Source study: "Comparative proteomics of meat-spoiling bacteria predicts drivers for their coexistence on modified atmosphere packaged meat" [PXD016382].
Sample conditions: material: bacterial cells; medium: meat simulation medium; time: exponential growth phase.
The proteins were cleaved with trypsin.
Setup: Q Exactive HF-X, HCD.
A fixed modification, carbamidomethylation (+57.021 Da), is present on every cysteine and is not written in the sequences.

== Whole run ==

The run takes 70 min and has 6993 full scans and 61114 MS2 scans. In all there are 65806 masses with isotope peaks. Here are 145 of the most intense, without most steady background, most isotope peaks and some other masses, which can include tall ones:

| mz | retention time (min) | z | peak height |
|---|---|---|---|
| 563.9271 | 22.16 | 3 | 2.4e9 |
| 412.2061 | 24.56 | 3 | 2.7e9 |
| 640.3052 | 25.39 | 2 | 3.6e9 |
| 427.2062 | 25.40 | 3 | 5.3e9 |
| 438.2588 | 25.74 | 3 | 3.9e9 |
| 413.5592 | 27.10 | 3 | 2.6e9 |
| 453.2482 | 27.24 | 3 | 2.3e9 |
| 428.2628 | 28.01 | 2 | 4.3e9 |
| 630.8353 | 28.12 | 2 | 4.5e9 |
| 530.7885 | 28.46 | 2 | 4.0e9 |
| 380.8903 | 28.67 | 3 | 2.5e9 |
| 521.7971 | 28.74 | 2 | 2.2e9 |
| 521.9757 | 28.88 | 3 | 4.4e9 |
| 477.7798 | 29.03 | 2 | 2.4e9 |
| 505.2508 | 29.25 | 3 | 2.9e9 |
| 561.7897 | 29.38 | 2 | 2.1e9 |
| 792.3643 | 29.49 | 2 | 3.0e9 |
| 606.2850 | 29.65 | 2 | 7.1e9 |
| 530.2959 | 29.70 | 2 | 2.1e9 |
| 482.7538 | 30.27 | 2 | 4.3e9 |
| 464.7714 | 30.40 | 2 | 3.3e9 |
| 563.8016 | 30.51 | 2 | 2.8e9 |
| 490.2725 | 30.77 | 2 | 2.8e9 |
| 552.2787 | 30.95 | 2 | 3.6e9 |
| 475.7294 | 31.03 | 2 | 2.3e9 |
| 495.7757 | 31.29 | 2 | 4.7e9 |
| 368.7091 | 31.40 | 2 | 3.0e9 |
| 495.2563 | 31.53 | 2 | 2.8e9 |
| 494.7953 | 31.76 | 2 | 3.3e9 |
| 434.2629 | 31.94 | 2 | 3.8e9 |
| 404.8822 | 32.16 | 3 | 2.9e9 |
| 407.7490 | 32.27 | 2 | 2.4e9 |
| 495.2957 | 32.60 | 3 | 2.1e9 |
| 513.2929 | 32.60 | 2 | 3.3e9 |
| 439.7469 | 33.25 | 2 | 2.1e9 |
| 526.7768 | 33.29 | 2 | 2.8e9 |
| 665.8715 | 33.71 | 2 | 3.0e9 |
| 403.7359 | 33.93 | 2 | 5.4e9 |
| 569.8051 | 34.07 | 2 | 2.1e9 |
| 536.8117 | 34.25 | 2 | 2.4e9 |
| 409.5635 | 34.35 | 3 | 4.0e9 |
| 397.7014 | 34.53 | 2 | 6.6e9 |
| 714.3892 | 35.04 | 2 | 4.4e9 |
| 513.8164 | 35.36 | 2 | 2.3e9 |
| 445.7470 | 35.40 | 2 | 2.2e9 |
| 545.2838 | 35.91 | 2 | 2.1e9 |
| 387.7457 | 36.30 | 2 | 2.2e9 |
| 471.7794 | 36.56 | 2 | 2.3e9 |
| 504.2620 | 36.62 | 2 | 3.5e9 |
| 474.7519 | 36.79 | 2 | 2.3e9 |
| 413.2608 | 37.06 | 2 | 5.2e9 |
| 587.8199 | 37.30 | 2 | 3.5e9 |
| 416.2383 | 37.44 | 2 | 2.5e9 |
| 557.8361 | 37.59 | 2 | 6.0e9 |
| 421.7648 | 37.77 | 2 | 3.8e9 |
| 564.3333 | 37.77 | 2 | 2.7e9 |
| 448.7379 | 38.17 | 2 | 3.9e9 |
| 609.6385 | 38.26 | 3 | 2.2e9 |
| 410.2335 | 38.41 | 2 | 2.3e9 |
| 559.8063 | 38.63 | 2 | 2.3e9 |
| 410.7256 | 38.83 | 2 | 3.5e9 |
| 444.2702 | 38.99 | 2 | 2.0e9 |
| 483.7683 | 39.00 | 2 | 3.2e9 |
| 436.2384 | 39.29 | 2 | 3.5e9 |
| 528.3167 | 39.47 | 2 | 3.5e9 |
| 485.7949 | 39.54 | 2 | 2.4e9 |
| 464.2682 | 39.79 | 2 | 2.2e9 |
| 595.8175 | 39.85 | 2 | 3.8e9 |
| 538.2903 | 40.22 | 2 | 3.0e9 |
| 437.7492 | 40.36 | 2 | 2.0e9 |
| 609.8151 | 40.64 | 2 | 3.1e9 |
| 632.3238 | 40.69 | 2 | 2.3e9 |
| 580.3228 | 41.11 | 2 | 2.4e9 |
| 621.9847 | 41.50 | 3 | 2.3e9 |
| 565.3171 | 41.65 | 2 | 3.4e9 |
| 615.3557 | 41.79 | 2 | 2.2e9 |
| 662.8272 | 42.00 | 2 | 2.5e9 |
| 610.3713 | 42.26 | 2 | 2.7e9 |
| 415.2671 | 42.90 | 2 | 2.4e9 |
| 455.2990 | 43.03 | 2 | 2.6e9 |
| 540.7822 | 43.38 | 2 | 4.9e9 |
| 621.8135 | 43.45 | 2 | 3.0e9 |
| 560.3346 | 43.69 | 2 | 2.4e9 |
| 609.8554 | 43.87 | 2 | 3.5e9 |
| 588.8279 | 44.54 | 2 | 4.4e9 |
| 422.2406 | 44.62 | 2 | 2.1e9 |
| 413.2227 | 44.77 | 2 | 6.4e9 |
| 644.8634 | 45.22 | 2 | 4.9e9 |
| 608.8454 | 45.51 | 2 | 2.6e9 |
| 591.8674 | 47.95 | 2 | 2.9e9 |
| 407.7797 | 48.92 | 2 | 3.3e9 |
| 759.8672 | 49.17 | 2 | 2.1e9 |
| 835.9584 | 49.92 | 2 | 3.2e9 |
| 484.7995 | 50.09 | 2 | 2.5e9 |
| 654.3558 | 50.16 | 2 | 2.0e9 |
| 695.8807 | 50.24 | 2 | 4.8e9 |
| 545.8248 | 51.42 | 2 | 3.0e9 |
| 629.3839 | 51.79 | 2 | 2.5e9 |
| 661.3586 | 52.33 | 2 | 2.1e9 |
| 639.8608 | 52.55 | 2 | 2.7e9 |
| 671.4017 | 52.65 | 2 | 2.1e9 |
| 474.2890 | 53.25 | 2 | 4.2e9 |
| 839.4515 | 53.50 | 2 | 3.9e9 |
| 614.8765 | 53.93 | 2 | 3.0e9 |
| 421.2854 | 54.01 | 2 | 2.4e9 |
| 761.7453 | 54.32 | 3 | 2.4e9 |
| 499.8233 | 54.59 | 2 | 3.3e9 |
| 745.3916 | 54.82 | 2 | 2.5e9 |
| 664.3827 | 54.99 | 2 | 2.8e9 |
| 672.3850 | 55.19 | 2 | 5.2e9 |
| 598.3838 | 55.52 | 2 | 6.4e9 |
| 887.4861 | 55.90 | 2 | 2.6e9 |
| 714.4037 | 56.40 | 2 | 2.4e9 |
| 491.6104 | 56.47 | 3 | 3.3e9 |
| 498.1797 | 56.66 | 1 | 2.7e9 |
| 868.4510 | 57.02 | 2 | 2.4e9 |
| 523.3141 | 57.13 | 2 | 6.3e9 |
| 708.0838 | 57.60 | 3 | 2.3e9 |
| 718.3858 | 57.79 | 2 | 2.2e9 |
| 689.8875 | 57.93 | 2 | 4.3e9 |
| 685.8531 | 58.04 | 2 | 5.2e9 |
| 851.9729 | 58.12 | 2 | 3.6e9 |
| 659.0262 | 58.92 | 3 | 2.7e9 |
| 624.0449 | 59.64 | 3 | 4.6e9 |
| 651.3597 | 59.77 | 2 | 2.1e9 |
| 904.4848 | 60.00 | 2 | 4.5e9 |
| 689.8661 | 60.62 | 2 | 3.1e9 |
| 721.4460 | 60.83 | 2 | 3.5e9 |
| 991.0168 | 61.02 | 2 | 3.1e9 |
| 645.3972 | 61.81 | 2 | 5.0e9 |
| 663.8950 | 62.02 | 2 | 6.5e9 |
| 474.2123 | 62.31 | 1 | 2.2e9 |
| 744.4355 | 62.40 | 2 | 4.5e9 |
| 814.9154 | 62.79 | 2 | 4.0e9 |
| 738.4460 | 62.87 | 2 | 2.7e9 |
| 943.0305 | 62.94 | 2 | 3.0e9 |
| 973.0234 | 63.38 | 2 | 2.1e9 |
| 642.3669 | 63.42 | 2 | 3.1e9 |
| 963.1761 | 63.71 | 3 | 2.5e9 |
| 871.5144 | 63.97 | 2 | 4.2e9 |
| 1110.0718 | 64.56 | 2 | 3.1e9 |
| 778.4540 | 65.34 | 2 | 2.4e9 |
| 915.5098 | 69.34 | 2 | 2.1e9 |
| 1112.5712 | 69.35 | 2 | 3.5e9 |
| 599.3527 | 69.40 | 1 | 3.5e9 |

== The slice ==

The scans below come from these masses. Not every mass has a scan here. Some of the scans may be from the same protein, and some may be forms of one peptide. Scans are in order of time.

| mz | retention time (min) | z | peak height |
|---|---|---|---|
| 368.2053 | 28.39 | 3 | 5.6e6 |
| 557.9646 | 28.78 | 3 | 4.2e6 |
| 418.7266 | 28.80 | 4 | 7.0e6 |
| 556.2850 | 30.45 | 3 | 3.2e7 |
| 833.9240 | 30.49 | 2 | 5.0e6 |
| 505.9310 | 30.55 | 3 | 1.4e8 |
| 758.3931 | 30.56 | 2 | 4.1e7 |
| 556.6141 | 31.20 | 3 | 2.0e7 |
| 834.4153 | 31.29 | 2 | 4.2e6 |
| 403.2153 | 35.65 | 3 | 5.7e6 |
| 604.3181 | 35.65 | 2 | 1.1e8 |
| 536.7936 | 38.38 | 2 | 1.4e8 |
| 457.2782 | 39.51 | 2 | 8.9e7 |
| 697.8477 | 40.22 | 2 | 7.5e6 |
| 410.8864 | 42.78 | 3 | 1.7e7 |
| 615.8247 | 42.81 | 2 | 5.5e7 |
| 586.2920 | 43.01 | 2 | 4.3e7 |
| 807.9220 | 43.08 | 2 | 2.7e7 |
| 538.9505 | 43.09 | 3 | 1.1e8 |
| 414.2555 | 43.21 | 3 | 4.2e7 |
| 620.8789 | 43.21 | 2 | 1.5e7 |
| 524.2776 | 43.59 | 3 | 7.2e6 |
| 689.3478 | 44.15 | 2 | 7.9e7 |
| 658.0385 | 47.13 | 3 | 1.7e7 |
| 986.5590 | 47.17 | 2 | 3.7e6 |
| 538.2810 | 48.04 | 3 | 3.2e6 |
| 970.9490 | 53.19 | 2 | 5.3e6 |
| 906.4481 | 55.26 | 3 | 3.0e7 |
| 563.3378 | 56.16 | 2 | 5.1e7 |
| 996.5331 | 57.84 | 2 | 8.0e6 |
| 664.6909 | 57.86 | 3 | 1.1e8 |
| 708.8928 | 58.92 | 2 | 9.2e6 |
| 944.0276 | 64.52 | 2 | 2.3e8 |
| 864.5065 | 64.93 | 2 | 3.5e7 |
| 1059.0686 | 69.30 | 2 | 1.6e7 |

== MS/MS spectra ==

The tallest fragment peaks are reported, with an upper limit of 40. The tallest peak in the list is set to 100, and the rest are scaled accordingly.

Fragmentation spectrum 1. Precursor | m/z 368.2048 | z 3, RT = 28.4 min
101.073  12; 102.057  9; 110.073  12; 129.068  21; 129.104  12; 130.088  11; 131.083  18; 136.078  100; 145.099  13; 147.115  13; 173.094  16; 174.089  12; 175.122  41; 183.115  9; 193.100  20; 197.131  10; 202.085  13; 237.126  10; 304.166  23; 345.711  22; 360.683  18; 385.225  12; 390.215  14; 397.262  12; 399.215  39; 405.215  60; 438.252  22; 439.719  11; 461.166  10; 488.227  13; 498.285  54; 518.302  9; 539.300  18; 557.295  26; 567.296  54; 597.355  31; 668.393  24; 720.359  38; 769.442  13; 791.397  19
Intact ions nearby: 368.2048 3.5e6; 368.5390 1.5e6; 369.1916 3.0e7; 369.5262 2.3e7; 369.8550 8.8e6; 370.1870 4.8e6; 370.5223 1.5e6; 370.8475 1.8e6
Proposed peptide: EIRGELTER, probability 98%
Source protein: RNA-binding transcriptional accessory protein (CKN69_05935, A0A2R8A344)
Fragment matches: [(175.12, "y1"), (304.17, "y2"), (405.22, "y3"), (518.30, "y4"), (438.25, "b4-H2O"), (567.30, "b5-H2O"), (102.06, "a1")]

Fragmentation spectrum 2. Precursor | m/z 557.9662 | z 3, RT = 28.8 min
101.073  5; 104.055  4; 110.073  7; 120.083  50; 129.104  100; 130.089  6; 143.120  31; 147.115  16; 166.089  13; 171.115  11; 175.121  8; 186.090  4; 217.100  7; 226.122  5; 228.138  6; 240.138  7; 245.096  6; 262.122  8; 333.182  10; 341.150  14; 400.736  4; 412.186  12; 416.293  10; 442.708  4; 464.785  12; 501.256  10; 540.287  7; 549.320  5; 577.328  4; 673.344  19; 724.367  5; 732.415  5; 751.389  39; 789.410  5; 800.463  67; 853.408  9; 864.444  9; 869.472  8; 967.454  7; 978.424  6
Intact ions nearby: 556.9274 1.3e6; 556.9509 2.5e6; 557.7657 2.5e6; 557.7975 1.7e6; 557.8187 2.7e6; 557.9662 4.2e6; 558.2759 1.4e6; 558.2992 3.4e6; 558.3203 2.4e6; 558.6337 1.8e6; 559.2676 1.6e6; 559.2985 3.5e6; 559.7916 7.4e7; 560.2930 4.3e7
Proposed peptide: AVGVGQYQHDVSQKR, probability 90%
Source protein: RNA-binding transcriptional accessory protein (CKN69_05935, A0A2R8A344)
Fragment matches: [(175.12, "y1"), (732.42, "y6"), (869.47, "y7"), (673.34, "y11^2"), (751.39, "y13^2"), (171.12, "b2"), (228.14, "b3"), (143.12, "a2"), (101.07, "immonium Q"), (110.07, "immonium H")]

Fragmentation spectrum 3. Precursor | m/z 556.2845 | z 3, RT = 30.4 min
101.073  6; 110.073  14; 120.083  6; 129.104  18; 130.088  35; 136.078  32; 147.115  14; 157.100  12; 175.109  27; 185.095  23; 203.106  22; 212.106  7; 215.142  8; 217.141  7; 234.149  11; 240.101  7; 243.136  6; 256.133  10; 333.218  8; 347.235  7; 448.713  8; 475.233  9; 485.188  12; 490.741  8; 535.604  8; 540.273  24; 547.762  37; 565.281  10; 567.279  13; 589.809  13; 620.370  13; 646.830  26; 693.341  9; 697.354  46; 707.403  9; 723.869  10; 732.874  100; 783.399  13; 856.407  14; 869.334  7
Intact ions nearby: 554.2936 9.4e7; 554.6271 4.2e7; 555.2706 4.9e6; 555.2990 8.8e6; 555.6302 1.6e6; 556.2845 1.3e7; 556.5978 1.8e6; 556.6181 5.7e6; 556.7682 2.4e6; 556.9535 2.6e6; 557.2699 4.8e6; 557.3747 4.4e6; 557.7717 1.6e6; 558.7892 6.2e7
Proposed peptide: TTATNVVAYRDENGR, probability 99%
Source protein: RNA-binding transcriptional accessory protein (CKN69_05935, A0A2R8A344)
Fragment matches: [(475.23, "y4"), (490.74, "y8^2"), (540.27, "y9^2"), (589.81, "y10^2"), (646.83, "y11^2"), (697.35, "y12^2"), (732.87, "y13^2"), (783.40, "y14^2"), (203.11, "b2"), (723.87, "y13-H2O^2"), (185.10, "b2-H2O"), (256.13, "b3-H2O"), (175.11, "a2"), (136.08, "immonium Y")]

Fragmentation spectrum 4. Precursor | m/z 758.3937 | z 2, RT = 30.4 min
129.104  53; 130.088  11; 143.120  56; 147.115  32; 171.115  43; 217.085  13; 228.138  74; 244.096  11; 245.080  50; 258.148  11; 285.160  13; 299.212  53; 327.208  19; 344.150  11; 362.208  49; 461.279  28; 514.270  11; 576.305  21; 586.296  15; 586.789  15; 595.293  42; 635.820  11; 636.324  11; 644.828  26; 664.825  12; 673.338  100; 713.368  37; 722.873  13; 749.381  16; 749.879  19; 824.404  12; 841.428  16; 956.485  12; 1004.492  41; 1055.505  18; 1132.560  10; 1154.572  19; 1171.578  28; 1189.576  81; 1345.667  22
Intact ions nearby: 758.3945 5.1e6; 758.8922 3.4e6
Against scan 2, the neutral mass is about 156.10 Da lighter. Recurring here: that scan's b2 and b3. Shifted by that mass, divided by the ion's charge: scan 2's y6 to 576.31 (y5 here), y7 to 713.37 (y6 here), y11^2 to 595.29 (y10^2 here), y13^2 to 673.34 (y12^2 here).
Proposed peptide: AVGVGQYQHDVSQK, probability 99%
Source protein: RNA-binding transcriptional accessory protein (CKN69_05935, A0A2R8A344)
Fragment matches: [(147.12, "y1"), (362.21, "y3"), (461.28, "y4"), (576.31, "y5"), (713.37, "y6"), (841.43, "y7"), (1004.49, "y8"), (1132.56, "y9"), (1189.58, "y10"), (595.29, "y10^2"), (644.83, "y11^2"), (1345.67, "y12"), (673.34, "y12^2"), (722.87, "y13^2"), (171.12, "b2"), (228.14, "b3"), (327.21, "b4"), (1055.51, "b10"), (1154.57, "b11"), (129.10, "y1-H2O"), (130.09, "y1-NH3"), (258.15, "y2-NH3"), (824.40, "y7-NH3"), (635.82, "y11-H2O^2"), (664.83, "y12-NH3^2"), (143.12, "a2"), (299.21, "a4"), (749.38, "p-H2O^2"), (749.88, "p-NH3^2"), (285.16, "int. VGQ"), (636.32, "y11-H2O^2 13C")]

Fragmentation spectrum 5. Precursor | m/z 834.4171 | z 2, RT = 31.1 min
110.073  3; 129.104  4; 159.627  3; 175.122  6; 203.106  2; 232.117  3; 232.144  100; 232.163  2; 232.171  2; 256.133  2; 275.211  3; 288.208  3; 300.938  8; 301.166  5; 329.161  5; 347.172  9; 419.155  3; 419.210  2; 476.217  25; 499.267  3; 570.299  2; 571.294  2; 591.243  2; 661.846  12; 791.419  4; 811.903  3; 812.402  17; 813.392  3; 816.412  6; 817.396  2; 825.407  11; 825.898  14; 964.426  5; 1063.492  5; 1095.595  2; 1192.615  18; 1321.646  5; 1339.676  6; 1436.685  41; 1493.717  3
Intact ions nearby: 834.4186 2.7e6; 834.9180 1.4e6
Proposed peptide: TTATNVVAYRDEN[Deamidated]GR, probability 90%
Source protein: RNA-binding transcriptional accessory protein (CKN69_05935, A0A2R8A344)
Fragment matches: [(175.12, "y1"), (232.14, "y2"), (347.17, "y3"), (476.22, "y4"), (591.24, "y5"), (203.11, "b2"), (1192.62, "b11"), (1321.65, "b12"), (1436.69, "b13"), (1493.72, "b14"), (329.16, "y3-H2O"), (964.43, "y8-NH3"), (1063.49, "y9-NH3"), (256.13, "b3-H2O"), (570.30, "b6-H2O"), (825.41, "p-H2O^2"), (825.90, "p-NH3^2")]

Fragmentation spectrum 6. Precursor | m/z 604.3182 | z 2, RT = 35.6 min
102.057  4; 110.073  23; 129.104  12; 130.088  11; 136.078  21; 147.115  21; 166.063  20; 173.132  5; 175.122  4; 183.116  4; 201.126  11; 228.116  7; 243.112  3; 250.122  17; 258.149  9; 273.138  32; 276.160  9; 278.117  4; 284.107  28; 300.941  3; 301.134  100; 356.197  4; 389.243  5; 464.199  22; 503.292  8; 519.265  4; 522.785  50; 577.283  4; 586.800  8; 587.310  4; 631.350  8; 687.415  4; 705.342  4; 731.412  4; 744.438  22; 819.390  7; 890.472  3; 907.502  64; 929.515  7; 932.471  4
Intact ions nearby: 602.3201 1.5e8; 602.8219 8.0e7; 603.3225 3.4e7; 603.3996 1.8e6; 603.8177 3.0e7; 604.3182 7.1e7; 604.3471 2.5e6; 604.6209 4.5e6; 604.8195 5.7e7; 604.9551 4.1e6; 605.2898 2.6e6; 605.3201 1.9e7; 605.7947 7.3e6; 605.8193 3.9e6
Proposed peptide: YHYLQNLEK, probability 99%
Source protein: RNA-binding transcriptional accessory protein (CKN69_05935, A0A2R8A344)
Fragment matches: [(147.12, "y1"), (276.16, "y2"), (389.24, "y3"), (503.29, "y4"), (631.35, "y5"), (744.44, "y6"), (907.50, "y7"), (522.79, "y8^2"), (301.13, "b2"), (464.20, "b3"), (577.28, "b4"), (705.34, "b5"), (819.39, "b6"), (932.47, "b7"), (129.10, "y1-H2O"), (130.09, "y1-NH3"), (258.15, "y2-H2O"), (890.47, "y7-NH3"), (273.14, "a2"), (243.11, "int. QN"), (356.20, "int. LQN"), (519.27, "int. YLQN"), (102.06, "immonium E"), (110.07, "immonium H"), (136.08, "immonium Y")]

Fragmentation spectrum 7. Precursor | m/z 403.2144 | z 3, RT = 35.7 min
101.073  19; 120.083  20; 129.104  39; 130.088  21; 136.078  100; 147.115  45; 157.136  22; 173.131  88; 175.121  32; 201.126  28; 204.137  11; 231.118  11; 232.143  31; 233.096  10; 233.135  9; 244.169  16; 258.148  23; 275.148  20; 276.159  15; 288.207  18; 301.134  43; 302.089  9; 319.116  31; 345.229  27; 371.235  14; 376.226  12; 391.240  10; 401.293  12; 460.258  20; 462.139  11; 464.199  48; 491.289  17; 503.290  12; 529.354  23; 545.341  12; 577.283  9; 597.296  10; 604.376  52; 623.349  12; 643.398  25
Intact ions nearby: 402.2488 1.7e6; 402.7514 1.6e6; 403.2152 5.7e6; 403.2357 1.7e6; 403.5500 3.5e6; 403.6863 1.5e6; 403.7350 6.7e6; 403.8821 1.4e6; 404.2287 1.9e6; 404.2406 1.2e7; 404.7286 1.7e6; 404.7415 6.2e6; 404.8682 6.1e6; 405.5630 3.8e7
Same neutral mass as scan 6, at another charge and at about the same time. Shared peaks include that scan's b2, b3, b4, y1, y2 and y4.
Proposed peptide: YHYLQNLEK, probability 99%
Source protein: RNA-binding transcriptional accessory protein (CKN69_05935, A0A2R8A344)
Fragment matches: [(147.12, "y1"), (276.16, "y2"), (503.29, "y4"), (301.13, "b2"), (464.20, "b3"), (577.28, "b4"), (129.10, "y1-H2O"), (130.09, "y1-NH3"), (258.15, "y2-H2O"), (371.24, "y3-H2O"), (101.07, "immonium Q"), (136.08, "immonium Y")]

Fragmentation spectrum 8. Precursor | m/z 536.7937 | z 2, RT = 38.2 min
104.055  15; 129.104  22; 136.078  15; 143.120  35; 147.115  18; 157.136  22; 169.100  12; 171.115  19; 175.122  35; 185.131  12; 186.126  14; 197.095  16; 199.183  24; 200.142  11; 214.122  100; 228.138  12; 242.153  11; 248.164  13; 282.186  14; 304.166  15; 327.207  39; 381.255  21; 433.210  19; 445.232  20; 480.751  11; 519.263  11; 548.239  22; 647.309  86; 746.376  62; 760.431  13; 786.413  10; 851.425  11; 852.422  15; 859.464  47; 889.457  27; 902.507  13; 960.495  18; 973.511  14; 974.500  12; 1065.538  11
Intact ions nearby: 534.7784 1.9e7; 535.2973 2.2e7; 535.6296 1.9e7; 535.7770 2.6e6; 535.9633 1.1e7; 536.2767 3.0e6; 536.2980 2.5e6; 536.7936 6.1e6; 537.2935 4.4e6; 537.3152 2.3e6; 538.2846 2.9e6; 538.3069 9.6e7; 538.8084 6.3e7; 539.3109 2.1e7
Proposed peptide: VNLVVDEER, probability 99%
Source protein: RNA-binding transcriptional accessory protein (CKN69_05935, A0A2R8A344)
Fragment matches: [(175.12, "y1"), (304.17, "y2"), (433.21, "y3"), (548.24, "y4"), (647.31, "y5"), (746.38, "y6"), (859.46, "y7"), (973.51, "y8"), (214.12, "b2"), (327.21, "b3"), (197.10, "b2-NH3"), (186.13, "a2"), (200.14, "int. NL-CO"), (228.14, "int. NL")]

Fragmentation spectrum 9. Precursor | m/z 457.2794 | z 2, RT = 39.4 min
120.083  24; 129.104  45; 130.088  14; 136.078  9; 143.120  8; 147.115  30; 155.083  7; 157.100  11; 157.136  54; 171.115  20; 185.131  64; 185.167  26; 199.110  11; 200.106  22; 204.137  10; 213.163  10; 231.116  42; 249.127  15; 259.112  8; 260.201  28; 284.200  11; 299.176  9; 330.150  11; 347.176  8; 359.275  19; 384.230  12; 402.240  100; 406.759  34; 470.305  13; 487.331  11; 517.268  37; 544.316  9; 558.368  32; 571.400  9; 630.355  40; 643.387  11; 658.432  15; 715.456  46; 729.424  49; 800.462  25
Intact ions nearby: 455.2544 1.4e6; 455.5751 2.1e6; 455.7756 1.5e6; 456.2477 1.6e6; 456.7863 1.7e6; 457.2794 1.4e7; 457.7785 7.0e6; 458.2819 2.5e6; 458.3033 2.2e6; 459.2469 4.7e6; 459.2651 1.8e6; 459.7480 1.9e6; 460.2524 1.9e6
Proposed peptide: LAVIDPTGK, probability 99%
Source protein: RNA-binding transcriptional accessory protein (CKN69_05935, A0A2R8A344)
Fragment matches: [(147.12, "y1"), (204.14, "y2"), (402.24, "y4"), (517.27, "y5"), (630.36, "y6"), (729.42, "y7"), (800.46, "y8"), (185.13, "b2"), (284.20, "b3"), (129.10, "y1-H2O"), (130.09, "y1-NH3"), (384.23, "y4-H2O"), (157.14, "a2"), (143.12, "int. AV-CO"), (171.12, "int. AV"), (185.17, "int. VI-CO"), (199.11, "int. PT"), (213.16, "int. VI")]

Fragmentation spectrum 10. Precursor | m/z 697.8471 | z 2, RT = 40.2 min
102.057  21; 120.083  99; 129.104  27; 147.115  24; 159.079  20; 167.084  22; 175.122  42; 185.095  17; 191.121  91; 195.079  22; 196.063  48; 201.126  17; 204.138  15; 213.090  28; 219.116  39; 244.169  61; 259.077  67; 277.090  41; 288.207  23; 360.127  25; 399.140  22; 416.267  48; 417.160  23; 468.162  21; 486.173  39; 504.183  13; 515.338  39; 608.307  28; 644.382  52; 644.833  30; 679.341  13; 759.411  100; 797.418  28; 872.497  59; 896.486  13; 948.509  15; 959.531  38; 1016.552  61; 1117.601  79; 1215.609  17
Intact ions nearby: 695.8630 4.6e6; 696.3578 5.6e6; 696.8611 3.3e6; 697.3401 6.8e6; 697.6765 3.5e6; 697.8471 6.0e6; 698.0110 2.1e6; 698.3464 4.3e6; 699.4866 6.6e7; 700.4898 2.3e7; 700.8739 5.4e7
Proposed peptide: EM[Oxidation]TGSLDEVQIR picked at isotope +1, probability 99%
Source protein: RNA-binding transcriptional accessory protein (CKN69_05935, A0A2R8A344)
Fragment matches: [(175.12, "y1"), (288.21, "y2"), (416.27, "y3"), (515.34, "y4"), (644.38, "y5"), (759.41, "y6"), (872.50, "y7"), (959.53, "y8"), (1016.55, "y9"), (1117.60, "y10"), (277.09, "b2"), (213.09, "b2-CH4SO"), (259.08, "b2-H2O"), (360.13, "b3-H2O"), (504.18, "b5-H2O"), (102.06, "a1"), (159.08, "int. TG"), (201.13, "int. SL")]

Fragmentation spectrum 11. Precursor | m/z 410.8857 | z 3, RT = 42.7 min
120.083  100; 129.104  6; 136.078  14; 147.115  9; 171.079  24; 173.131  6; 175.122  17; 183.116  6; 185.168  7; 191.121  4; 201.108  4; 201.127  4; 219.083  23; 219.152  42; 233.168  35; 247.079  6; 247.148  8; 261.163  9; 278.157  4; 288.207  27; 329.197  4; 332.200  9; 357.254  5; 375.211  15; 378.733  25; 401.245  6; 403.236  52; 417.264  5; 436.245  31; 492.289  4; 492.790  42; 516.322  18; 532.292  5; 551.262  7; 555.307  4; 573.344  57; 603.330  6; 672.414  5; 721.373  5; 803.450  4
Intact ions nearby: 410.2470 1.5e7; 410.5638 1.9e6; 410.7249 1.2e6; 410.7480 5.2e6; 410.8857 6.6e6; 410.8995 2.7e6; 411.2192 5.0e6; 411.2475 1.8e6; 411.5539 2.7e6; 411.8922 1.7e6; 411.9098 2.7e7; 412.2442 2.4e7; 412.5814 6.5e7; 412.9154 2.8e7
Proposed peptide: DMIDALSRPGR, probability 99%
Source protein: RNA-binding transcriptional accessory protein (CKN69_05935, A0A2R8A344)
Fragment matches: [(175.12, "y1"), (329.20, "y3"), (378.73, "y7^2"), (436.25, "y8^2"), (492.79, "y9^2"), (247.08, "b2"), (555.31, "y5-NH3"), (278.16, "y5-NH3^2"), (219.08, "a2")]
Probable co-eluting peptide: FVGIIDR [z=2] - b2 247.15, y3 403.24, y4 516.32, y5 573.34, y6 672.41

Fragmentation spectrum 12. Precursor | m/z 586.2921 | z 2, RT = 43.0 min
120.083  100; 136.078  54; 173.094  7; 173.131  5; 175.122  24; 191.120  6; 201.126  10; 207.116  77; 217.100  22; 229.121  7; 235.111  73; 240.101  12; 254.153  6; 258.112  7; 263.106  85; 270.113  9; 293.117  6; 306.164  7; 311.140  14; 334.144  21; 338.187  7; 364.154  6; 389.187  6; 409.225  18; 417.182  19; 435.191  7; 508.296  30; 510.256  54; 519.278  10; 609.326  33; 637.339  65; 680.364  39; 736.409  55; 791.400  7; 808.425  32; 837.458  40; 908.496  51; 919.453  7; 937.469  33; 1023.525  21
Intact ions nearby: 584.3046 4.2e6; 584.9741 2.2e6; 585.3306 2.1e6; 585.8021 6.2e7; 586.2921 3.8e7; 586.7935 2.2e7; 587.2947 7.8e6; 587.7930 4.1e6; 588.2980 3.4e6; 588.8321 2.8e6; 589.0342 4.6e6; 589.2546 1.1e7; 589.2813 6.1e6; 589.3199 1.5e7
Proposed peptide: AYEQAVGFMR, probability 99%
Source protein: RNA-binding transcriptional accessory protein (CKN69_05935, A0A2R8A344)
Fragment matches: [(175.12, "y1"), (306.16, "y2"), (510.26, "y4"), (609.33, "y5"), (680.36, "y6"), (808.43, "y7"), (937.47, "y8"), (235.11, "b2"), (364.15, "b3"), (791.40, "y7-NH3"), (919.45, "y8-H2O"), (217.10, "b2-H2O"), (207.12, "a2"), (240.10, "int. EQ-H2O"), (258.11, "int. EQ"), (293.12, "int. YE"), (120.08, "immonium F"), (136.08, "immonium Y")]
Probable co-eluting peptide: FDATVEVAYR [z=2] - b2 263.11, b3 334.14, y2 338.19, y3 409.23, b4 435.19, y4 508.30, y5 637.34, y6 736.41, y7 837.46, y8 908.50, y9 1023.53

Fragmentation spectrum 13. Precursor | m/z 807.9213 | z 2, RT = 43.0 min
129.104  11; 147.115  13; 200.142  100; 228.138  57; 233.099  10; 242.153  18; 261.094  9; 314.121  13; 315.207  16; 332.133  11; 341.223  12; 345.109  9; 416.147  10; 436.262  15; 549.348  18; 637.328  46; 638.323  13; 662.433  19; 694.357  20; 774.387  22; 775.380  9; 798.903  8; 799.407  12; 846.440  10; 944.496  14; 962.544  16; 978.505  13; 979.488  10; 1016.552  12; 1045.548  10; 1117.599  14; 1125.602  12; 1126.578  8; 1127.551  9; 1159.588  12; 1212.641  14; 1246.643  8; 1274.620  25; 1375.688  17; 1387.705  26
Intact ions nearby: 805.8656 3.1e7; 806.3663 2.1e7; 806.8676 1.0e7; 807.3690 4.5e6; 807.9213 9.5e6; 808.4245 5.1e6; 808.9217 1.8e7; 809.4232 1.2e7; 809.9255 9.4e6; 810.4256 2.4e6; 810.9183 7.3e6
Proposed peptide: NILDNTGIHPETYK, probability 99%
Source protein: RNA-binding transcriptional accessory protein (CKN69_05935, A0A2R8A344)
Fragment matches: [(147.12, "y1"), (637.33, "y5"), (774.39, "y6"), (944.50, "y8"), (1045.55, "y9"), (1159.59, "y10"), (1274.62, "y11"), (1387.71, "y12"), (694.36, "y12^2"), (228.14, "b2"), (341.22, "b3"), (129.10, "y1-H2O"), (200.14, "a2"), (799.41, "p-NH3^2")]
Probable co-eluting peptide: EMAASYGFDISKPAK [z=2] - b2 261.09, y3 315.21, b3 332.13, y9 962.54, y10 1125.60, y11 1212.64

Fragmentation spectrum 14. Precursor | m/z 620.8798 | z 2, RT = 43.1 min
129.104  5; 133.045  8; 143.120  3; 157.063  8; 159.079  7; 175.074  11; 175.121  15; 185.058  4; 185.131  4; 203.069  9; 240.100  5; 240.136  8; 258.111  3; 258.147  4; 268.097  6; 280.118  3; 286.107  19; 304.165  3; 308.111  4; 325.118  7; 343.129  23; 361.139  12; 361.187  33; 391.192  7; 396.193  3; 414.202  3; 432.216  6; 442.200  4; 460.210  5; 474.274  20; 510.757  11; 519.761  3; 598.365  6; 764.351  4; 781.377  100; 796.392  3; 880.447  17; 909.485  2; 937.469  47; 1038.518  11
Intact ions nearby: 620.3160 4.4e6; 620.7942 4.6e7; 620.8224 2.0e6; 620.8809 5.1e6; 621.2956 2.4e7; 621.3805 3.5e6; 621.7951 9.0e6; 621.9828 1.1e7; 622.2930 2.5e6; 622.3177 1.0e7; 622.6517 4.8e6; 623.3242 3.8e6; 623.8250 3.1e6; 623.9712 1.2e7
Proposed peptide: IALTMLPPEKK, probability 60%; or another sequence or form, probability 40%
Source protein: RNA-binding transcriptional accessory protein (CKN69_05935, A0A2R8A344), if the peptide is right
Fragment matches: [(598.37, "y5"), (185.13, "b2")]

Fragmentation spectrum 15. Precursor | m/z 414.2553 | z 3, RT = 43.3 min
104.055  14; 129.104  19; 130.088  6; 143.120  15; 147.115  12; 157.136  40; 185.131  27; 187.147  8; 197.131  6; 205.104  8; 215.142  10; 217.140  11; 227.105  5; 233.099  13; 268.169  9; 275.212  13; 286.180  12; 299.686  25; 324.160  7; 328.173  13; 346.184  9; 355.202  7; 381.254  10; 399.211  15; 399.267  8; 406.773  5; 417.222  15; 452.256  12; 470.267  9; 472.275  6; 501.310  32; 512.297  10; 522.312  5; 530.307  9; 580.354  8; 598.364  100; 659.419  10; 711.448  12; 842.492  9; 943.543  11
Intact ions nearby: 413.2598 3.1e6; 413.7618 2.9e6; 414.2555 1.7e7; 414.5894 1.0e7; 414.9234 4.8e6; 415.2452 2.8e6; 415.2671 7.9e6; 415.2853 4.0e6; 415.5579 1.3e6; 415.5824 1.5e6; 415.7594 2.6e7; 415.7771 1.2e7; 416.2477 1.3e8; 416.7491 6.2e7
Proposed peptide: IALTMLPPEKK, probability 99%
Source protein: RNA-binding transcriptional accessory protein (CKN69_05935, A0A2R8A344)
Fragment matches: [(147.12, "y1"), (275.21, "y2"), (501.31, "y4"), (598.36, "y5"), (299.69, "y5^2"), (711.45, "y6"), (842.49, "y7"), (943.54, "y8"), (472.28, "y8^2"), (185.13, "b2"), (399.27, "b4"), (530.31, "b5"), (129.10, "y1-H2O"), (130.09, "y1-NH3"), (580.35, "y5-H2O"), (381.25, "b4-H2O"), (512.30, "b5-H2O"), (157.14, "a2"), (187.15, "int. LT-CO"), (197.13, "int. LT-H2O"), (205.10, "int. TM-CO"), (215.14, "int. LT"), (227.11, "int. PE"), (233.10, "int. TM"), (268.17, "int. ALT-H2O"), (286.18, "int. ALT"), (324.16, "int. PPE"), (328.17, "int. LTM-H2O"), (346.18, "int. LTM"), (355.20, "int. PEK"), (417.22, "int. ALTM"), (452.26, "int. PPEK"), (104.06, "immonium M")]

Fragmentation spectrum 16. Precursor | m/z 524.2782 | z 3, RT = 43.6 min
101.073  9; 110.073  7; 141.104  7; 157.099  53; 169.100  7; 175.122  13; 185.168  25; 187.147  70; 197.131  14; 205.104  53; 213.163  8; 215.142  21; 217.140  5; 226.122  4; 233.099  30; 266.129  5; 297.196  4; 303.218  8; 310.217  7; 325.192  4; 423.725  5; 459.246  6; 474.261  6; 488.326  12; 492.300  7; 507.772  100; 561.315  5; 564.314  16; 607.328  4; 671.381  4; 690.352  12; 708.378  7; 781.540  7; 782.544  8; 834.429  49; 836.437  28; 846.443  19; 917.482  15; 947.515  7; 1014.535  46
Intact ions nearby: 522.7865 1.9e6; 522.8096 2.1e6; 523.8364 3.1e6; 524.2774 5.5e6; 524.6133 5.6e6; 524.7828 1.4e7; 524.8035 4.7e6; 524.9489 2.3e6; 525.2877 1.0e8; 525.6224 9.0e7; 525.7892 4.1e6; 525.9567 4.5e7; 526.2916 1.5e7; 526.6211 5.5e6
Proposed peptide: M[Oxidation]QLVEDLYRPYK, probability 60%; or another sequence or form, probability 40%
Source protein: RNA-binding transcriptional accessory protein (CKN69_05935, A0A2R8A344), if the peptide is right
Fragment matches: nothing assigned

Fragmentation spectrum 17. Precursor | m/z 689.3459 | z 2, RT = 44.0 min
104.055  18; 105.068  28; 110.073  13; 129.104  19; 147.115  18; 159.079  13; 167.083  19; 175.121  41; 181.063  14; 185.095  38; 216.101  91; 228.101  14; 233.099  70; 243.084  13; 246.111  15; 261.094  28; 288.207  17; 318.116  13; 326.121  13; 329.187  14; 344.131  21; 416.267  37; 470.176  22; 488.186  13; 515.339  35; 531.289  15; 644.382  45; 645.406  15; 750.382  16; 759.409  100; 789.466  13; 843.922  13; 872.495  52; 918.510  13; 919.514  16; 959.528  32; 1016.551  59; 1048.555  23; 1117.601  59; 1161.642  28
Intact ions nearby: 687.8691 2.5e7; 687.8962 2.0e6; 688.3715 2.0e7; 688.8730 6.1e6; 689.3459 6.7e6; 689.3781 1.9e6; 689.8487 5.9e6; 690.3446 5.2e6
Proposed peptide: EMTGSLDEVQIR, probability 99%
Source protein: RNA-binding transcriptional accessory protein (CKN69_05935, A0A2R8A344)
Fragment matches: [(175.12, "y1"), (288.21, "y2"), (416.27, "y3"), (515.34, "y4"), (644.38, "y5"), (759.41, "y6"), (872.50, "y7"), (959.53, "y8"), (1016.55, "y9"), (1117.60, "y10"), (261.09, "b2"), (243.08, "b2-H2O"), (344.13, "b3-H2O"), (488.19, "b5-H2O"), (233.10, "a2"), (159.08, "int. TG"), (228.10, "int. TGS-H2O"), (246.11, "int. TGS"), (104.06, "immonium M")]

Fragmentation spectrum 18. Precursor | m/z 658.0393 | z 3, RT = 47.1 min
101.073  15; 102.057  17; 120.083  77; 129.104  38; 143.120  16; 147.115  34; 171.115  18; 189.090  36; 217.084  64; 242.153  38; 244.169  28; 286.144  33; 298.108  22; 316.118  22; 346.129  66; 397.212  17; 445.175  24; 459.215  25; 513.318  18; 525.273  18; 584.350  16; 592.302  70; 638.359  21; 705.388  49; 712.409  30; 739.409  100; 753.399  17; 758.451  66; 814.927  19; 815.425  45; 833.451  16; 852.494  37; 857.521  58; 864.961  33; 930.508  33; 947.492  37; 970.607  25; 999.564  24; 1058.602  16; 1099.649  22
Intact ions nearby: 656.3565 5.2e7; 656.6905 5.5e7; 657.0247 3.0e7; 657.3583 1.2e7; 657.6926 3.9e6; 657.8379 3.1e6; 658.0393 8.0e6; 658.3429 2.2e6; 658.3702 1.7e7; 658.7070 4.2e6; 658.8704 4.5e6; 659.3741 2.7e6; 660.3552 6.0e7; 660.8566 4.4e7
Proposed peptide: AKEALAQLSLNQLSEQTK, probability 90%
Source protein: RNA-binding transcriptional accessory protein (CKN69_05935, A0A2R8A344)
Fragment matches: [(147.12, "y1"), (592.30, "y5"), (705.39, "y6"), (833.45, "y7"), (947.49, "y8"), (584.35, "b6"), (712.41, "b7"), (129.10, "y1-H2O"), (101.07, "immonium Q"), (102.06, "immonium E")]
Probable co-eluting peptide: EGEFITIQSYK [z=2] - b3 316.12, y3 397.21, y4 525.27, y5 638.36, y6 739.41, y7 852.49, y8 999.56

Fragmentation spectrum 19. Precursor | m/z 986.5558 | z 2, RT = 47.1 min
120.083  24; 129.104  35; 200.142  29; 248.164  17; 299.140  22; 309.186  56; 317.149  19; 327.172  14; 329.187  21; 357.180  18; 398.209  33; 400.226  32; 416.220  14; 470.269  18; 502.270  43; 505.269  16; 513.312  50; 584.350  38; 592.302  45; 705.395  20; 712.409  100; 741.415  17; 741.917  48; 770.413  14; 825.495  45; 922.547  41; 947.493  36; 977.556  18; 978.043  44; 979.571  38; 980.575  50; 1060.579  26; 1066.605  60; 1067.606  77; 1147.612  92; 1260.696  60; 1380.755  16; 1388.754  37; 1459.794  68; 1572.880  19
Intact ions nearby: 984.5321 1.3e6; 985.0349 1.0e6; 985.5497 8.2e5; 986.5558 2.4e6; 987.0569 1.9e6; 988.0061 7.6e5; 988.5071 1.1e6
Same neutral mass as scan 18, in a different charge state and at about the same time. Recurring here: scan 18's b6, b7, y5, y6 and y8.
Proposed peptide: AKEALAQLSLNQLSEQTK, probability 99%
Source protein: RNA-binding transcriptional accessory protein (CKN69_05935, A0A2R8A344)
Fragment matches: [(248.16, "y2"), (505.27, "y4"), (592.30, "y5"), (705.40, "y6"), (947.49, "y8"), (1060.58, "y9"), (1147.61, "y10"), (1260.70, "y11"), (1388.75, "y12"), (1459.79, "y13"), (1572.88, "y14"), (200.14, "b2"), (329.19, "b3"), (400.23, "b4"), (513.31, "b5"), (584.35, "b6"), (712.41, "b7"), (825.50, "b8"), (129.10, "y1-H2O"), (977.56, "p-H2O^2"), (978.04, "p-NH3^2")]

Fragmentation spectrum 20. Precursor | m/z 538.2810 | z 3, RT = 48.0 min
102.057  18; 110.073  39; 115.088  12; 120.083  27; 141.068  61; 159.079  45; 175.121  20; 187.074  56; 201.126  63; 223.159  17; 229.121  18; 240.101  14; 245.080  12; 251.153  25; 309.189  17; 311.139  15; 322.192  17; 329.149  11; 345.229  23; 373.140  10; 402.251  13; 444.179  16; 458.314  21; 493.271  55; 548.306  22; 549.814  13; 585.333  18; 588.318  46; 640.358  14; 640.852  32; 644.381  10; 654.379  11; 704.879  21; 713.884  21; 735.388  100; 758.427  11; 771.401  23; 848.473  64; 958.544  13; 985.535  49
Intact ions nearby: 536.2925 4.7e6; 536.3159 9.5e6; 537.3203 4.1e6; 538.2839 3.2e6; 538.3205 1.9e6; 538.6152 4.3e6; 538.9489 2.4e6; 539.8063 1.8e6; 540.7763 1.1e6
Proposed peptide: ADEQAIHIFGENLR, probability 99%
Source protein: RNA-binding transcriptional accessory protein (CKN69_05935, A0A2R8A344)
Fragment matches: [(175.12, "y1"), (402.25, "y3"), (588.32, "y5"), (735.39, "y6"), (848.47, "y7"), (985.54, "y8"), (493.27, "y8^2"), (549.81, "y9^2"), (585.33, "y10^2"), (713.88, "y12^2"), (771.40, "y13^2"), (187.07, "b2"), (444.18, "b4"), (640.36, "y11-H2O^2"), (640.85, "y11-NH3^2"), (704.88, "y12-H2O^2"), (159.08, "a2"), (223.16, "int. IH-CO"), (245.08, "int. DE"), (251.15, "int. IH"), (311.14, "int. EQA-H2O"), (322.19, "int. AIH"), (329.15, "int. EQA"), (373.14, "int. DEQ"), (102.06, "immonium E"), (110.07, "immonium H"), (120.08, "immonium F")]

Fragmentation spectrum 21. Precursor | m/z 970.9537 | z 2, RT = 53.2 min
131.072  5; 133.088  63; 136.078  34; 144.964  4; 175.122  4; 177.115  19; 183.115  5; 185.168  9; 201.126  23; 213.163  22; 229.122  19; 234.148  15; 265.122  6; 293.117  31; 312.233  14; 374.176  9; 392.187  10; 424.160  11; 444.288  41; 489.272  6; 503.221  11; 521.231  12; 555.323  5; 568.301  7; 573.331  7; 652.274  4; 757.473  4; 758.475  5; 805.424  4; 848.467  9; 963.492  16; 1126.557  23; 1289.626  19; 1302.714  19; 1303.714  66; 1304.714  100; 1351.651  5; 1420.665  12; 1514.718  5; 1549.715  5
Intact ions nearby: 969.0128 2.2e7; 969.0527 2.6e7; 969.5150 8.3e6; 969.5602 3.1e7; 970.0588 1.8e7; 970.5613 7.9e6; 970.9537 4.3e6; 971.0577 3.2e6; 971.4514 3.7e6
Proposed peptide: EVYEMYYDFQEPISK, probability 99%
Source protein: RNA-binding transcriptional accessory protein (CKN69_05935, A0A2R8A344)
Fragment matches: [(234.15, "y2"), (444.29, "y4"), (573.33, "y5"), (848.47, "y7"), (963.49, "y8"), (1126.56, "y9"), (1289.63, "y10"), (1420.67, "y11"), (1549.72, "y12"), (229.12, "b2"), (392.19, "b3"), (521.23, "b4"), (652.27, "b5"), (555.32, "y5-H2O"), (374.18, "b3-H2O"), (503.22, "b4-H2O"), (201.13, "a2"), (424.16, "int. YEM"), (136.08, "immonium Y")]

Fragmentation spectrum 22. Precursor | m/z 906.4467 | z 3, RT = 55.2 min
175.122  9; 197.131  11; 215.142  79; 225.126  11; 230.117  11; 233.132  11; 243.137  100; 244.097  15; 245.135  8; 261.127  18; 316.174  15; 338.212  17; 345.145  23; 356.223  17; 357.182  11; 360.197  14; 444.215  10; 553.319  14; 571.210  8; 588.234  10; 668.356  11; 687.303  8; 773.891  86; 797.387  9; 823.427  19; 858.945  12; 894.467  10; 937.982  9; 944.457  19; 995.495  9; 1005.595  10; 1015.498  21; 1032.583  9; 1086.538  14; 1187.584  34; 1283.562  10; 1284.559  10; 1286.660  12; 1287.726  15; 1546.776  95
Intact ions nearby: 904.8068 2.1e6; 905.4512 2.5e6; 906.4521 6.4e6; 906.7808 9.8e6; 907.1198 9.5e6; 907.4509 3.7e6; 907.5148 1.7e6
Proposed peptide: EIIENEDSAAVPYVTAAFEDSYKR, probability 99%
Source protein: RNA-binding transcriptional accessory protein (CKN69_05935, A0A2R8A344)
Fragment matches: [(175.12, "y1"), (553.32, "y4"), (797.39, "y6"), (944.46, "y7"), (1015.50, "y8"), (1086.54, "y9"), (1187.58, "y10"), (1286.66, "y11"), (1546.78, "y13"), (773.89, "y13^2"), (823.43, "y14^2"), (858.95, "y15^2"), (894.47, "y16^2"), (937.98, "y17^2"), (995.50, "y18^2"), (243.14, "b2"), (356.22, "b3"), (225.13, "b2-H2O"), (338.21, "b3-H2O"), (215.14, "a2"), (197.13, "int. VP"), (230.12, "int. SAA"), (233.13, "int. PY-CO"), (244.10, "int. EN"), (261.13, "int. PY"), (345.15, "int. DSAA"), (357.18, "int. IEN"), (360.20, "int. VPY")]

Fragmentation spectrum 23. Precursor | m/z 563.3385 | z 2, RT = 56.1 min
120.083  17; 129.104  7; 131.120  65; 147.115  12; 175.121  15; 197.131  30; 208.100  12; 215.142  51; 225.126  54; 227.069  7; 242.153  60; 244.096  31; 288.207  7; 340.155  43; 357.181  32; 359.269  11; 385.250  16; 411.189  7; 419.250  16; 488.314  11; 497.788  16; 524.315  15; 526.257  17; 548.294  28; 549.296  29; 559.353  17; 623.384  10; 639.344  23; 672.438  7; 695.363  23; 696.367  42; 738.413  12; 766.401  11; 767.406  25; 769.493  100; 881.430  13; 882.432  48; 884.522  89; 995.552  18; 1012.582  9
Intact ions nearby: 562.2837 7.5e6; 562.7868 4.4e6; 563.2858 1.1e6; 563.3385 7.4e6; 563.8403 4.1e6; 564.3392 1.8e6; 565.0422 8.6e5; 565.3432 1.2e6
Proposed peptide: LQDPLAELVK, probability 99%
Source protein: RNA-binding transcriptional accessory protein (CKN69_05935, A0A2R8A344)
Fragment matches: [(147.12, "y1"), (359.27, "y3"), (488.31, "y4"), (559.35, "y5"), (672.44, "y6"), (769.49, "y7"), (385.25, "y7^2"), (884.52, "y8"), (1012.58, "y9"), (242.15, "b2"), (357.18, "b3"), (767.41, "b7"), (129.10, "y1-H2O"), (995.55, "y9-NH3"), (497.79, "y9-H2O^2"), (225.13, "b2-NH3"), (340.16, "b3-NH3"), (244.10, "int. QD"), (524.32, "int. PLAEL"), (623.38, "int. PLAELV")]
Probable co-eluting peptide: ELDAFEMLR [z=2] - y1 175.12, y2 288.21, y3 419.25, y4 548.29, y5 695.36, y6 766.40, y7 881.43

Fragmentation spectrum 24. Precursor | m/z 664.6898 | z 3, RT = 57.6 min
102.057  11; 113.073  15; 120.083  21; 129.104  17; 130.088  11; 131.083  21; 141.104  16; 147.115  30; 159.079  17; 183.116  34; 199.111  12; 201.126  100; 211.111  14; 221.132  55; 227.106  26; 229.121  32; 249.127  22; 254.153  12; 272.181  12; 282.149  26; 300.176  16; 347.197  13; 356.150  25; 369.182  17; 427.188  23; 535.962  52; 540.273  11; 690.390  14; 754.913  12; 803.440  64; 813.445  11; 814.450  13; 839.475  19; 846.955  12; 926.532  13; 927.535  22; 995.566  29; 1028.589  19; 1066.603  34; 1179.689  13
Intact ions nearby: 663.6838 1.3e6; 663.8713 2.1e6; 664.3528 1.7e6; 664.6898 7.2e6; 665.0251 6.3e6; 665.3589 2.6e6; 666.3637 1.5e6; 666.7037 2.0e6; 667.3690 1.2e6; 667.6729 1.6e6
Proposed peptide: EVASPEEALAGVHEILAEK, probability 99%
Source protein: RNA-binding transcriptional accessory protein (CKN69_05935, A0A2R8A344)
Fragment matches: [(147.12, "y1"), (347.20, "y3"), (839.48, "y7"), (995.57, "y9"), (1066.60, "y10"), (1179.69, "y11"), (690.39, "y13^2"), (754.91, "y14^2"), (803.44, "y15^2"), (846.96, "y16^2"), (229.12, "b2"), (129.10, "y1-H2O"), (130.09, "y1-NH3"), (211.11, "b2-H2O"), (282.15, "b3-H2O"), (369.18, "b4-H2O"), (102.06, "a1"), (201.13, "a2"), (131.08, "int. AS-CO"), (159.08, "int. AS"), (199.11, "int. PE-CO"), (227.11, "int. PE"), (356.15, "int. PEE"), (427.19, "int. PEEA"), (540.27, "int. PEEAL")]

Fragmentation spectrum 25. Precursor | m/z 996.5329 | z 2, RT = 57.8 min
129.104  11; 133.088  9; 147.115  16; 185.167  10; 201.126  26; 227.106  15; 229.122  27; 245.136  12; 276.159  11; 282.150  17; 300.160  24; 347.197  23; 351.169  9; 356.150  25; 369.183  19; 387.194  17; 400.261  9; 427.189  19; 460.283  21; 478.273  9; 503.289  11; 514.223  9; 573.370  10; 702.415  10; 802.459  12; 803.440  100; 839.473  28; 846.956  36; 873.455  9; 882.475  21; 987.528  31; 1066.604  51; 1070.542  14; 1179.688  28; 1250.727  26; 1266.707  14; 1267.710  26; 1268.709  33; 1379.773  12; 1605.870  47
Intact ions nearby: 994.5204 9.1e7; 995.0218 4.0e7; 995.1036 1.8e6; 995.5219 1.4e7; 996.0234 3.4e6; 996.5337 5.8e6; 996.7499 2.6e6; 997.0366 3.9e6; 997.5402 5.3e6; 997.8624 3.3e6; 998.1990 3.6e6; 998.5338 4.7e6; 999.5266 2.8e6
The same neutral mass as scan 24, at another charge and at about the same time. The peaks in common include that scan's b2, y1, y3, y7, y10, y11, y15^2 and y16^2.
Proposed peptide: EVASPEEALAGVHEILAEK, probability 99%
Source protein: RNA-binding transcriptional accessory protein (CKN69_05935, A0A2R8A344)
Fragment matches: [(147.12, "y1"), (276.16, "y2"), (347.20, "y3"), (460.28, "y4"), (573.37, "y5"), (702.42, "y6"), (839.47, "y7"), (1066.60, "y10"), (1179.69, "y11"), (1250.73, "y12"), (1379.77, "y13"), (1605.87, "y15"), (803.44, "y15^2"), (846.96, "y16^2"), (882.48, "y17^2"), (229.12, "b2"), (300.16, "b3"), (387.19, "b4"), (129.10, "y1-H2O"), (282.15, "b3-H2O"), (369.18, "b4-H2O"), (201.13, "a2"), (987.53, "p-H2O^2"), (227.11, "int. PE"), (356.15, "int. PEE"), (427.19, "int. PEEA")]

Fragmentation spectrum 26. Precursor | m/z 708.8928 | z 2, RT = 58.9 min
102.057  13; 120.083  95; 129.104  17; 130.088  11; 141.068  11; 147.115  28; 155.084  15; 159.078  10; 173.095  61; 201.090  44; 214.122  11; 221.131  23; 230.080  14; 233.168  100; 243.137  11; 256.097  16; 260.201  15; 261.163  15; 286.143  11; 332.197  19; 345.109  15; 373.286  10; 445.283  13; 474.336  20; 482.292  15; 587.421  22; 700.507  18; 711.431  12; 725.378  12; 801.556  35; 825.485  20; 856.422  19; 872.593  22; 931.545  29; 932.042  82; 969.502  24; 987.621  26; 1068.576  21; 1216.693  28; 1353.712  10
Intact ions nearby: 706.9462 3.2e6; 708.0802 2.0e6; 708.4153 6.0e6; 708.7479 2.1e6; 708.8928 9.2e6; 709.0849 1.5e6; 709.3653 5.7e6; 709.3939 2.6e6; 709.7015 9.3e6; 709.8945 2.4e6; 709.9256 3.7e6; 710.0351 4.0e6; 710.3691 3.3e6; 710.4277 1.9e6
Proposed peptide: AENN[Deamidated]DATILTLLK, probability 55%; or AEN[Deamidated]NDATILTLLK, probability 45%
Source protein: RNA-binding transcriptional accessory protein (CKN69_05935, A0A2R8A344)
Fragment matches, assuming the first: [(147.12, "y1"), (260.20, "y2"), (373.29, "y3"), (474.34, "y4"), (587.42, "y5"), (700.51, "y6"), (801.56, "y7"), (872.59, "y8"), (987.62, "y9"), (1216.69, "y11"), (201.09, "b2"), (129.10, "y1-H2O"), (130.09, "y1-NH3"), (173.10, "a2"), (345.11, "int. NN[Deamidated]D"), (102.06, "immonium E")]

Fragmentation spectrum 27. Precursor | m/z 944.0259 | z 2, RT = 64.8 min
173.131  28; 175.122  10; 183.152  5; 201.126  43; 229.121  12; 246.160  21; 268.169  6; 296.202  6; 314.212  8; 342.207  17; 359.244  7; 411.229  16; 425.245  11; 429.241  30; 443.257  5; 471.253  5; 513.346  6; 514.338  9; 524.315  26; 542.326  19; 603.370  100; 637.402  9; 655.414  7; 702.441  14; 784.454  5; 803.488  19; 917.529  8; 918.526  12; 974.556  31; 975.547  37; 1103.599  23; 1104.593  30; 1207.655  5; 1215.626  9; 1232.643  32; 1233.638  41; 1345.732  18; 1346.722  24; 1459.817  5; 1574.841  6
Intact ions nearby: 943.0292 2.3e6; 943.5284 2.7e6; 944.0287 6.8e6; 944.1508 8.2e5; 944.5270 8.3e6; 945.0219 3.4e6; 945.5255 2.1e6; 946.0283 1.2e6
Proposed peptide: TVLDLLEEGNTVPFIAR, probability 99%
Source protein: RNA-binding transcriptional accessory protein (CKN69_05935, A0A2R8A344)
Fragment matches: [(175.12, "y1"), (246.16, "y2"), (359.24, "y3"), (603.37, "y5"), (702.44, "y6"), (803.49, "y7"), (917.53, "y8"), (974.56, "y9"), (1103.60, "y10"), (1232.64, "y11"), (1345.73, "y12"), (201.13, "b2"), (314.21, "b3"), (429.24, "b4"), (542.33, "b5"), (655.41, "b6"), (784.45, "b7"), (1215.63, "y11-NH3"), (296.20, "b3-H2O"), (411.23, "b4-H2O"), (524.32, "b5-H2O"), (637.40, "b6-H2O"), (173.13, "a2"), (229.12, "int. LD"), (342.21, "int. LDL"), (471.25, "int. DLLE"), (1104.59, "y10 13C"), (1233.64, "y11 13C")]

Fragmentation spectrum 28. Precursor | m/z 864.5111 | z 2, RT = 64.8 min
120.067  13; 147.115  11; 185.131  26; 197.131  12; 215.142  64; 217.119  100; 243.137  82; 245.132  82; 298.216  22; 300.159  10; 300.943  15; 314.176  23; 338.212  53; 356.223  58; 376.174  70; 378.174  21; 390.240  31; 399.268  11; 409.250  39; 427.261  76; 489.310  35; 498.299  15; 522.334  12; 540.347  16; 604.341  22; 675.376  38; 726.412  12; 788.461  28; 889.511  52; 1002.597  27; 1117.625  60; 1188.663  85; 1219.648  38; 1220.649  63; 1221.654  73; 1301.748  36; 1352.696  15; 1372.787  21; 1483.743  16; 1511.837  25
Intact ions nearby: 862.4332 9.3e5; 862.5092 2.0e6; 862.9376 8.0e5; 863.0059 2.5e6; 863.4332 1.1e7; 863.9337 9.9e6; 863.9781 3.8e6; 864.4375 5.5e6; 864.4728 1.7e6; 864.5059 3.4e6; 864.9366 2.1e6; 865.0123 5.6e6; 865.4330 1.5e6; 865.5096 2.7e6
Proposed peptide: EILALADLTLADVGSVK, probability 90%
Source protein: RNA-binding transcriptional accessory protein (CKN69_05935, A0A2R8A344)
Fragment matches: [(147.12, "y1"), (390.24, "y4"), (489.31, "y5"), (604.34, "y6"), (675.38, "y7"), (788.46, "y8"), (889.51, "y9"), (1002.60, "y10"), (1117.63, "y11"), (1188.66, "y12"), (1301.75, "y13"), (1372.79, "y14"), (243.14, "b2"), (356.22, "b3"), (427.26, "b4"), (540.35, "b5"), (726.41, "b7"), (338.21, "b3-H2O"), (409.25, "b4-H2O"), (522.33, "b5-H2O"), (215.14, "a2"), (399.27, "a4"), (185.13, "int. LA"), (298.22, "int. ILA"), (300.16, "int. LAD")]

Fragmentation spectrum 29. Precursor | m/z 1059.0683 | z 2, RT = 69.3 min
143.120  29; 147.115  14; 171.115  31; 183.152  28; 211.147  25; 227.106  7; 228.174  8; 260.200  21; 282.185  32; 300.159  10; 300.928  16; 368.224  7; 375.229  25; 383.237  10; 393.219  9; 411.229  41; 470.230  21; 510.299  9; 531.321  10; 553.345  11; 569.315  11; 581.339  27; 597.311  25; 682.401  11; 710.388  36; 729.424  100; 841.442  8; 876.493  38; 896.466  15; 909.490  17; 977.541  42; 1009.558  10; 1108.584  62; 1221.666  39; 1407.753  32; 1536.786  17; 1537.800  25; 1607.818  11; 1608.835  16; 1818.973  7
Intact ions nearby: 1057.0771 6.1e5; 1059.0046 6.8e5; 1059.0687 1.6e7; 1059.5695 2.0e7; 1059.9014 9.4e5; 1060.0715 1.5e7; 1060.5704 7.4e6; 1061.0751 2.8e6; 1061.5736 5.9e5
Proposed peptide: GLEPLAEWLMTFPTGVDIK, probability 99%
Source protein: RNA-binding transcriptional accessory protein (CKN69_05935, A0A2R8A344)
Fragment matches: [(147.12, "y1"), (260.20, "y2"), (375.23, "y3"), (531.32, "y5"), (729.42, "y7"), (876.49, "y8"), (977.54, "y9"), (1108.58, "y10"), (1221.67, "y11"), (1407.75, "y12"), (1536.79, "y13"), (909.49, "y16^2"), (171.12, "b2"), (300.16, "b3"), (510.30, "b5"), (581.34, "b6"), (710.39, "b7"), (896.47, "b8"), (1009.56, "b9"), (143.12, "a2"), (553.35, "a6"), (183.15, "int. PL-CO"), (211.15, "int. PL"), (227.11, "int. EP"), (282.19, "int. PLA"), (411.23, "int. EPLA"), (470.23, "int. PTGVD"), (597.31, "int. PLAEW"), (1537.80, "y13 13C")]

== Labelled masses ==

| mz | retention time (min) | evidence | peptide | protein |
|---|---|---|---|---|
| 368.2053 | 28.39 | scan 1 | EIRGELTER | RNA-binding transcriptional accessory protein (A0A2R8A344) |
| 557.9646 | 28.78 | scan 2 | AVGVGQYQHDVSQKR | RNA-binding transcriptional accessory protein (A0A2R8A344) |
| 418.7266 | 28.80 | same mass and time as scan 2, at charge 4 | AVGVGQYQHDVSQKR | RNA-binding transcriptional accessory protein (A0A2R8A344) |
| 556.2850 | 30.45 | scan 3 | TTATNVVAYRDENGR | RNA-binding transcriptional accessory protein (A0A2R8A344) |
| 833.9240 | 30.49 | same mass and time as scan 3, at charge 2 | TTATNVVAYRDENGR | RNA-binding transcriptional accessory protein (A0A2R8A344) |
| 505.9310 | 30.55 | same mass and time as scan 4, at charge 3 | AVGVGQYQHDVSQK | RNA-binding transcriptional accessory protein (A0A2R8A344) |
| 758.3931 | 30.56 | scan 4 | AVGVGQYQHDVSQK | RNA-binding transcriptional accessory protein (A0A2R8A344) |
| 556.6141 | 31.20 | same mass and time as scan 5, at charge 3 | TTATNVVAYRDEN[Deamidated]GR | RNA-binding transcriptional accessory protein (A0A2R8A344) |
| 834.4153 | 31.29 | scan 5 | TTATNVVAYRDEN[Deamidated]GR | RNA-binding transcriptional accessory protein (A0A2R8A344) |
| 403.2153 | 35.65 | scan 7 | YHYLQNLEK | RNA-binding transcriptional accessory protein (A0A2R8A344) |
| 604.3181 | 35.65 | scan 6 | YHYLQNLEK | RNA-binding transcriptional accessory protein (A0A2R8A344) |
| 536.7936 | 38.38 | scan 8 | VNLVVDEER | RNA-binding transcriptional accessory protein (A0A2R8A344) |
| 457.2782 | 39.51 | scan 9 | LAVIDPTGK | RNA-binding transcriptional accessory protein (A0A2R8A344) |
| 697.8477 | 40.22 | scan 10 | EM[Oxidation]TGSLDEVQIR picked at isotope +1 | RNA-binding transcriptional accessory protein (A0A2R8A344) |
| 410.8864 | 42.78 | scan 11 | DMIDALSRPGR | RNA-binding transcriptional accessory protein (A0A2R8A344) |
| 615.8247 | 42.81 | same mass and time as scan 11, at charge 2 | DMIDALSRPGR | RNA-binding transcriptional accessory protein (A0A2R8A344) |
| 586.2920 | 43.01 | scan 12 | AYEQAVGFMR | RNA-binding transcriptional accessory protein (A0A2R8A344) |
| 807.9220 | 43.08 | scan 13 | NILDNTGIHPETYK | RNA-binding transcriptional accessory protein (A0A2R8A344) |
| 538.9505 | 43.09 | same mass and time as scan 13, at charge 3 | NILDNTGIHPETYK | RNA-binding transcriptional accessory protein (A0A2R8A344) |
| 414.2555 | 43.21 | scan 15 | IALTMLPPEKK | RNA-binding transcriptional accessory protein (A0A2R8A344) |
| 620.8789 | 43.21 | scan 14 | IALTMLPPEKK (uncertain) | RNA-binding transcriptional accessory protein (A0A2R8A344), if the peptide is right |
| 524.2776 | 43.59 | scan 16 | M[Oxidation]QLVEDLYRPYK (uncertain) | RNA-binding transcriptional accessory protein (A0A2R8A344), if the peptide is right |
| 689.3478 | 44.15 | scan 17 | EMTGSLDEVQIR | RNA-binding transcriptional accessory protein (A0A2R8A344) |
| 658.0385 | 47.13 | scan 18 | AKEALAQLSLNQLSEQTK | RNA-binding transcriptional accessory protein (A0A2R8A344) |
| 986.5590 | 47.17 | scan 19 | AKEALAQLSLNQLSEQTK | RNA-binding transcriptional accessory protein (A0A2R8A344) |
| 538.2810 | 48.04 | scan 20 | ADEQAIHIFGENLR | RNA-binding transcriptional accessory protein (A0A2R8A344) |
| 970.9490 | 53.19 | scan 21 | EVYEMYYDFQEPISK | RNA-binding transcriptional accessory protein (A0A2R8A344) |
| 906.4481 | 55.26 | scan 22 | EIIENEDSAAVPYVTAAFEDSYKR | RNA-binding transcriptional accessory protein (A0A2R8A344) |
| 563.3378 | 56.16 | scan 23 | LQDPLAELVK | RNA-binding transcriptional accessory protein (A0A2R8A344) |
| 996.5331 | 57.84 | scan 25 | EVASPEEALAGVHEILAEK | RNA-binding transcriptional accessory protein (A0A2R8A344) |
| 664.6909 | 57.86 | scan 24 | EVASPEEALAGVHEILAEK | RNA-binding transcriptional accessory protein (A0A2R8A344) |
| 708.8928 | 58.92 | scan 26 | AENN[Deamidated]DATILTLLK (site uncertain) | RNA-binding transcriptional accessory protein (A0A2R8A344) |
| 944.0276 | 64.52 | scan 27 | TVLDLLEEGNTVPFIAR | RNA-binding transcriptional accessory protein (A0A2R8A344) |
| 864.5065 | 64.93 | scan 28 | EILALADLTLADVGSVK | RNA-binding transcriptional accessory protein (A0A2R8A344) |
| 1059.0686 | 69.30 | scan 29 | GLEPLAEWLMTFPTGVDIK | RNA-binding transcriptional accessory protein (A0A2R8A344) |

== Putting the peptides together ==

- Scans 1, 2, 3, 4, 5, 6, 7, 8, 9, 10, 11, 12, 13, 15, 17, 18, 19, 20, 21, 22, 23, 24, 25, 26, 27, 28 and 29: 22 peptides of RNA-binding transcriptional accessory protein (CKN69_05935, A0A2R8A344). These scans cover residues 2-14, 27-43, 47-58, 64-72, 126-144, 156-174, 208-222, 242-250, 258-281, 290-312, 338-346, 449-458, 463-477, 514-528, 545-554, 560-573, 577-611, 619-629 and 717-727 of its 727 residues. Scans 14 and 16 may belong here too.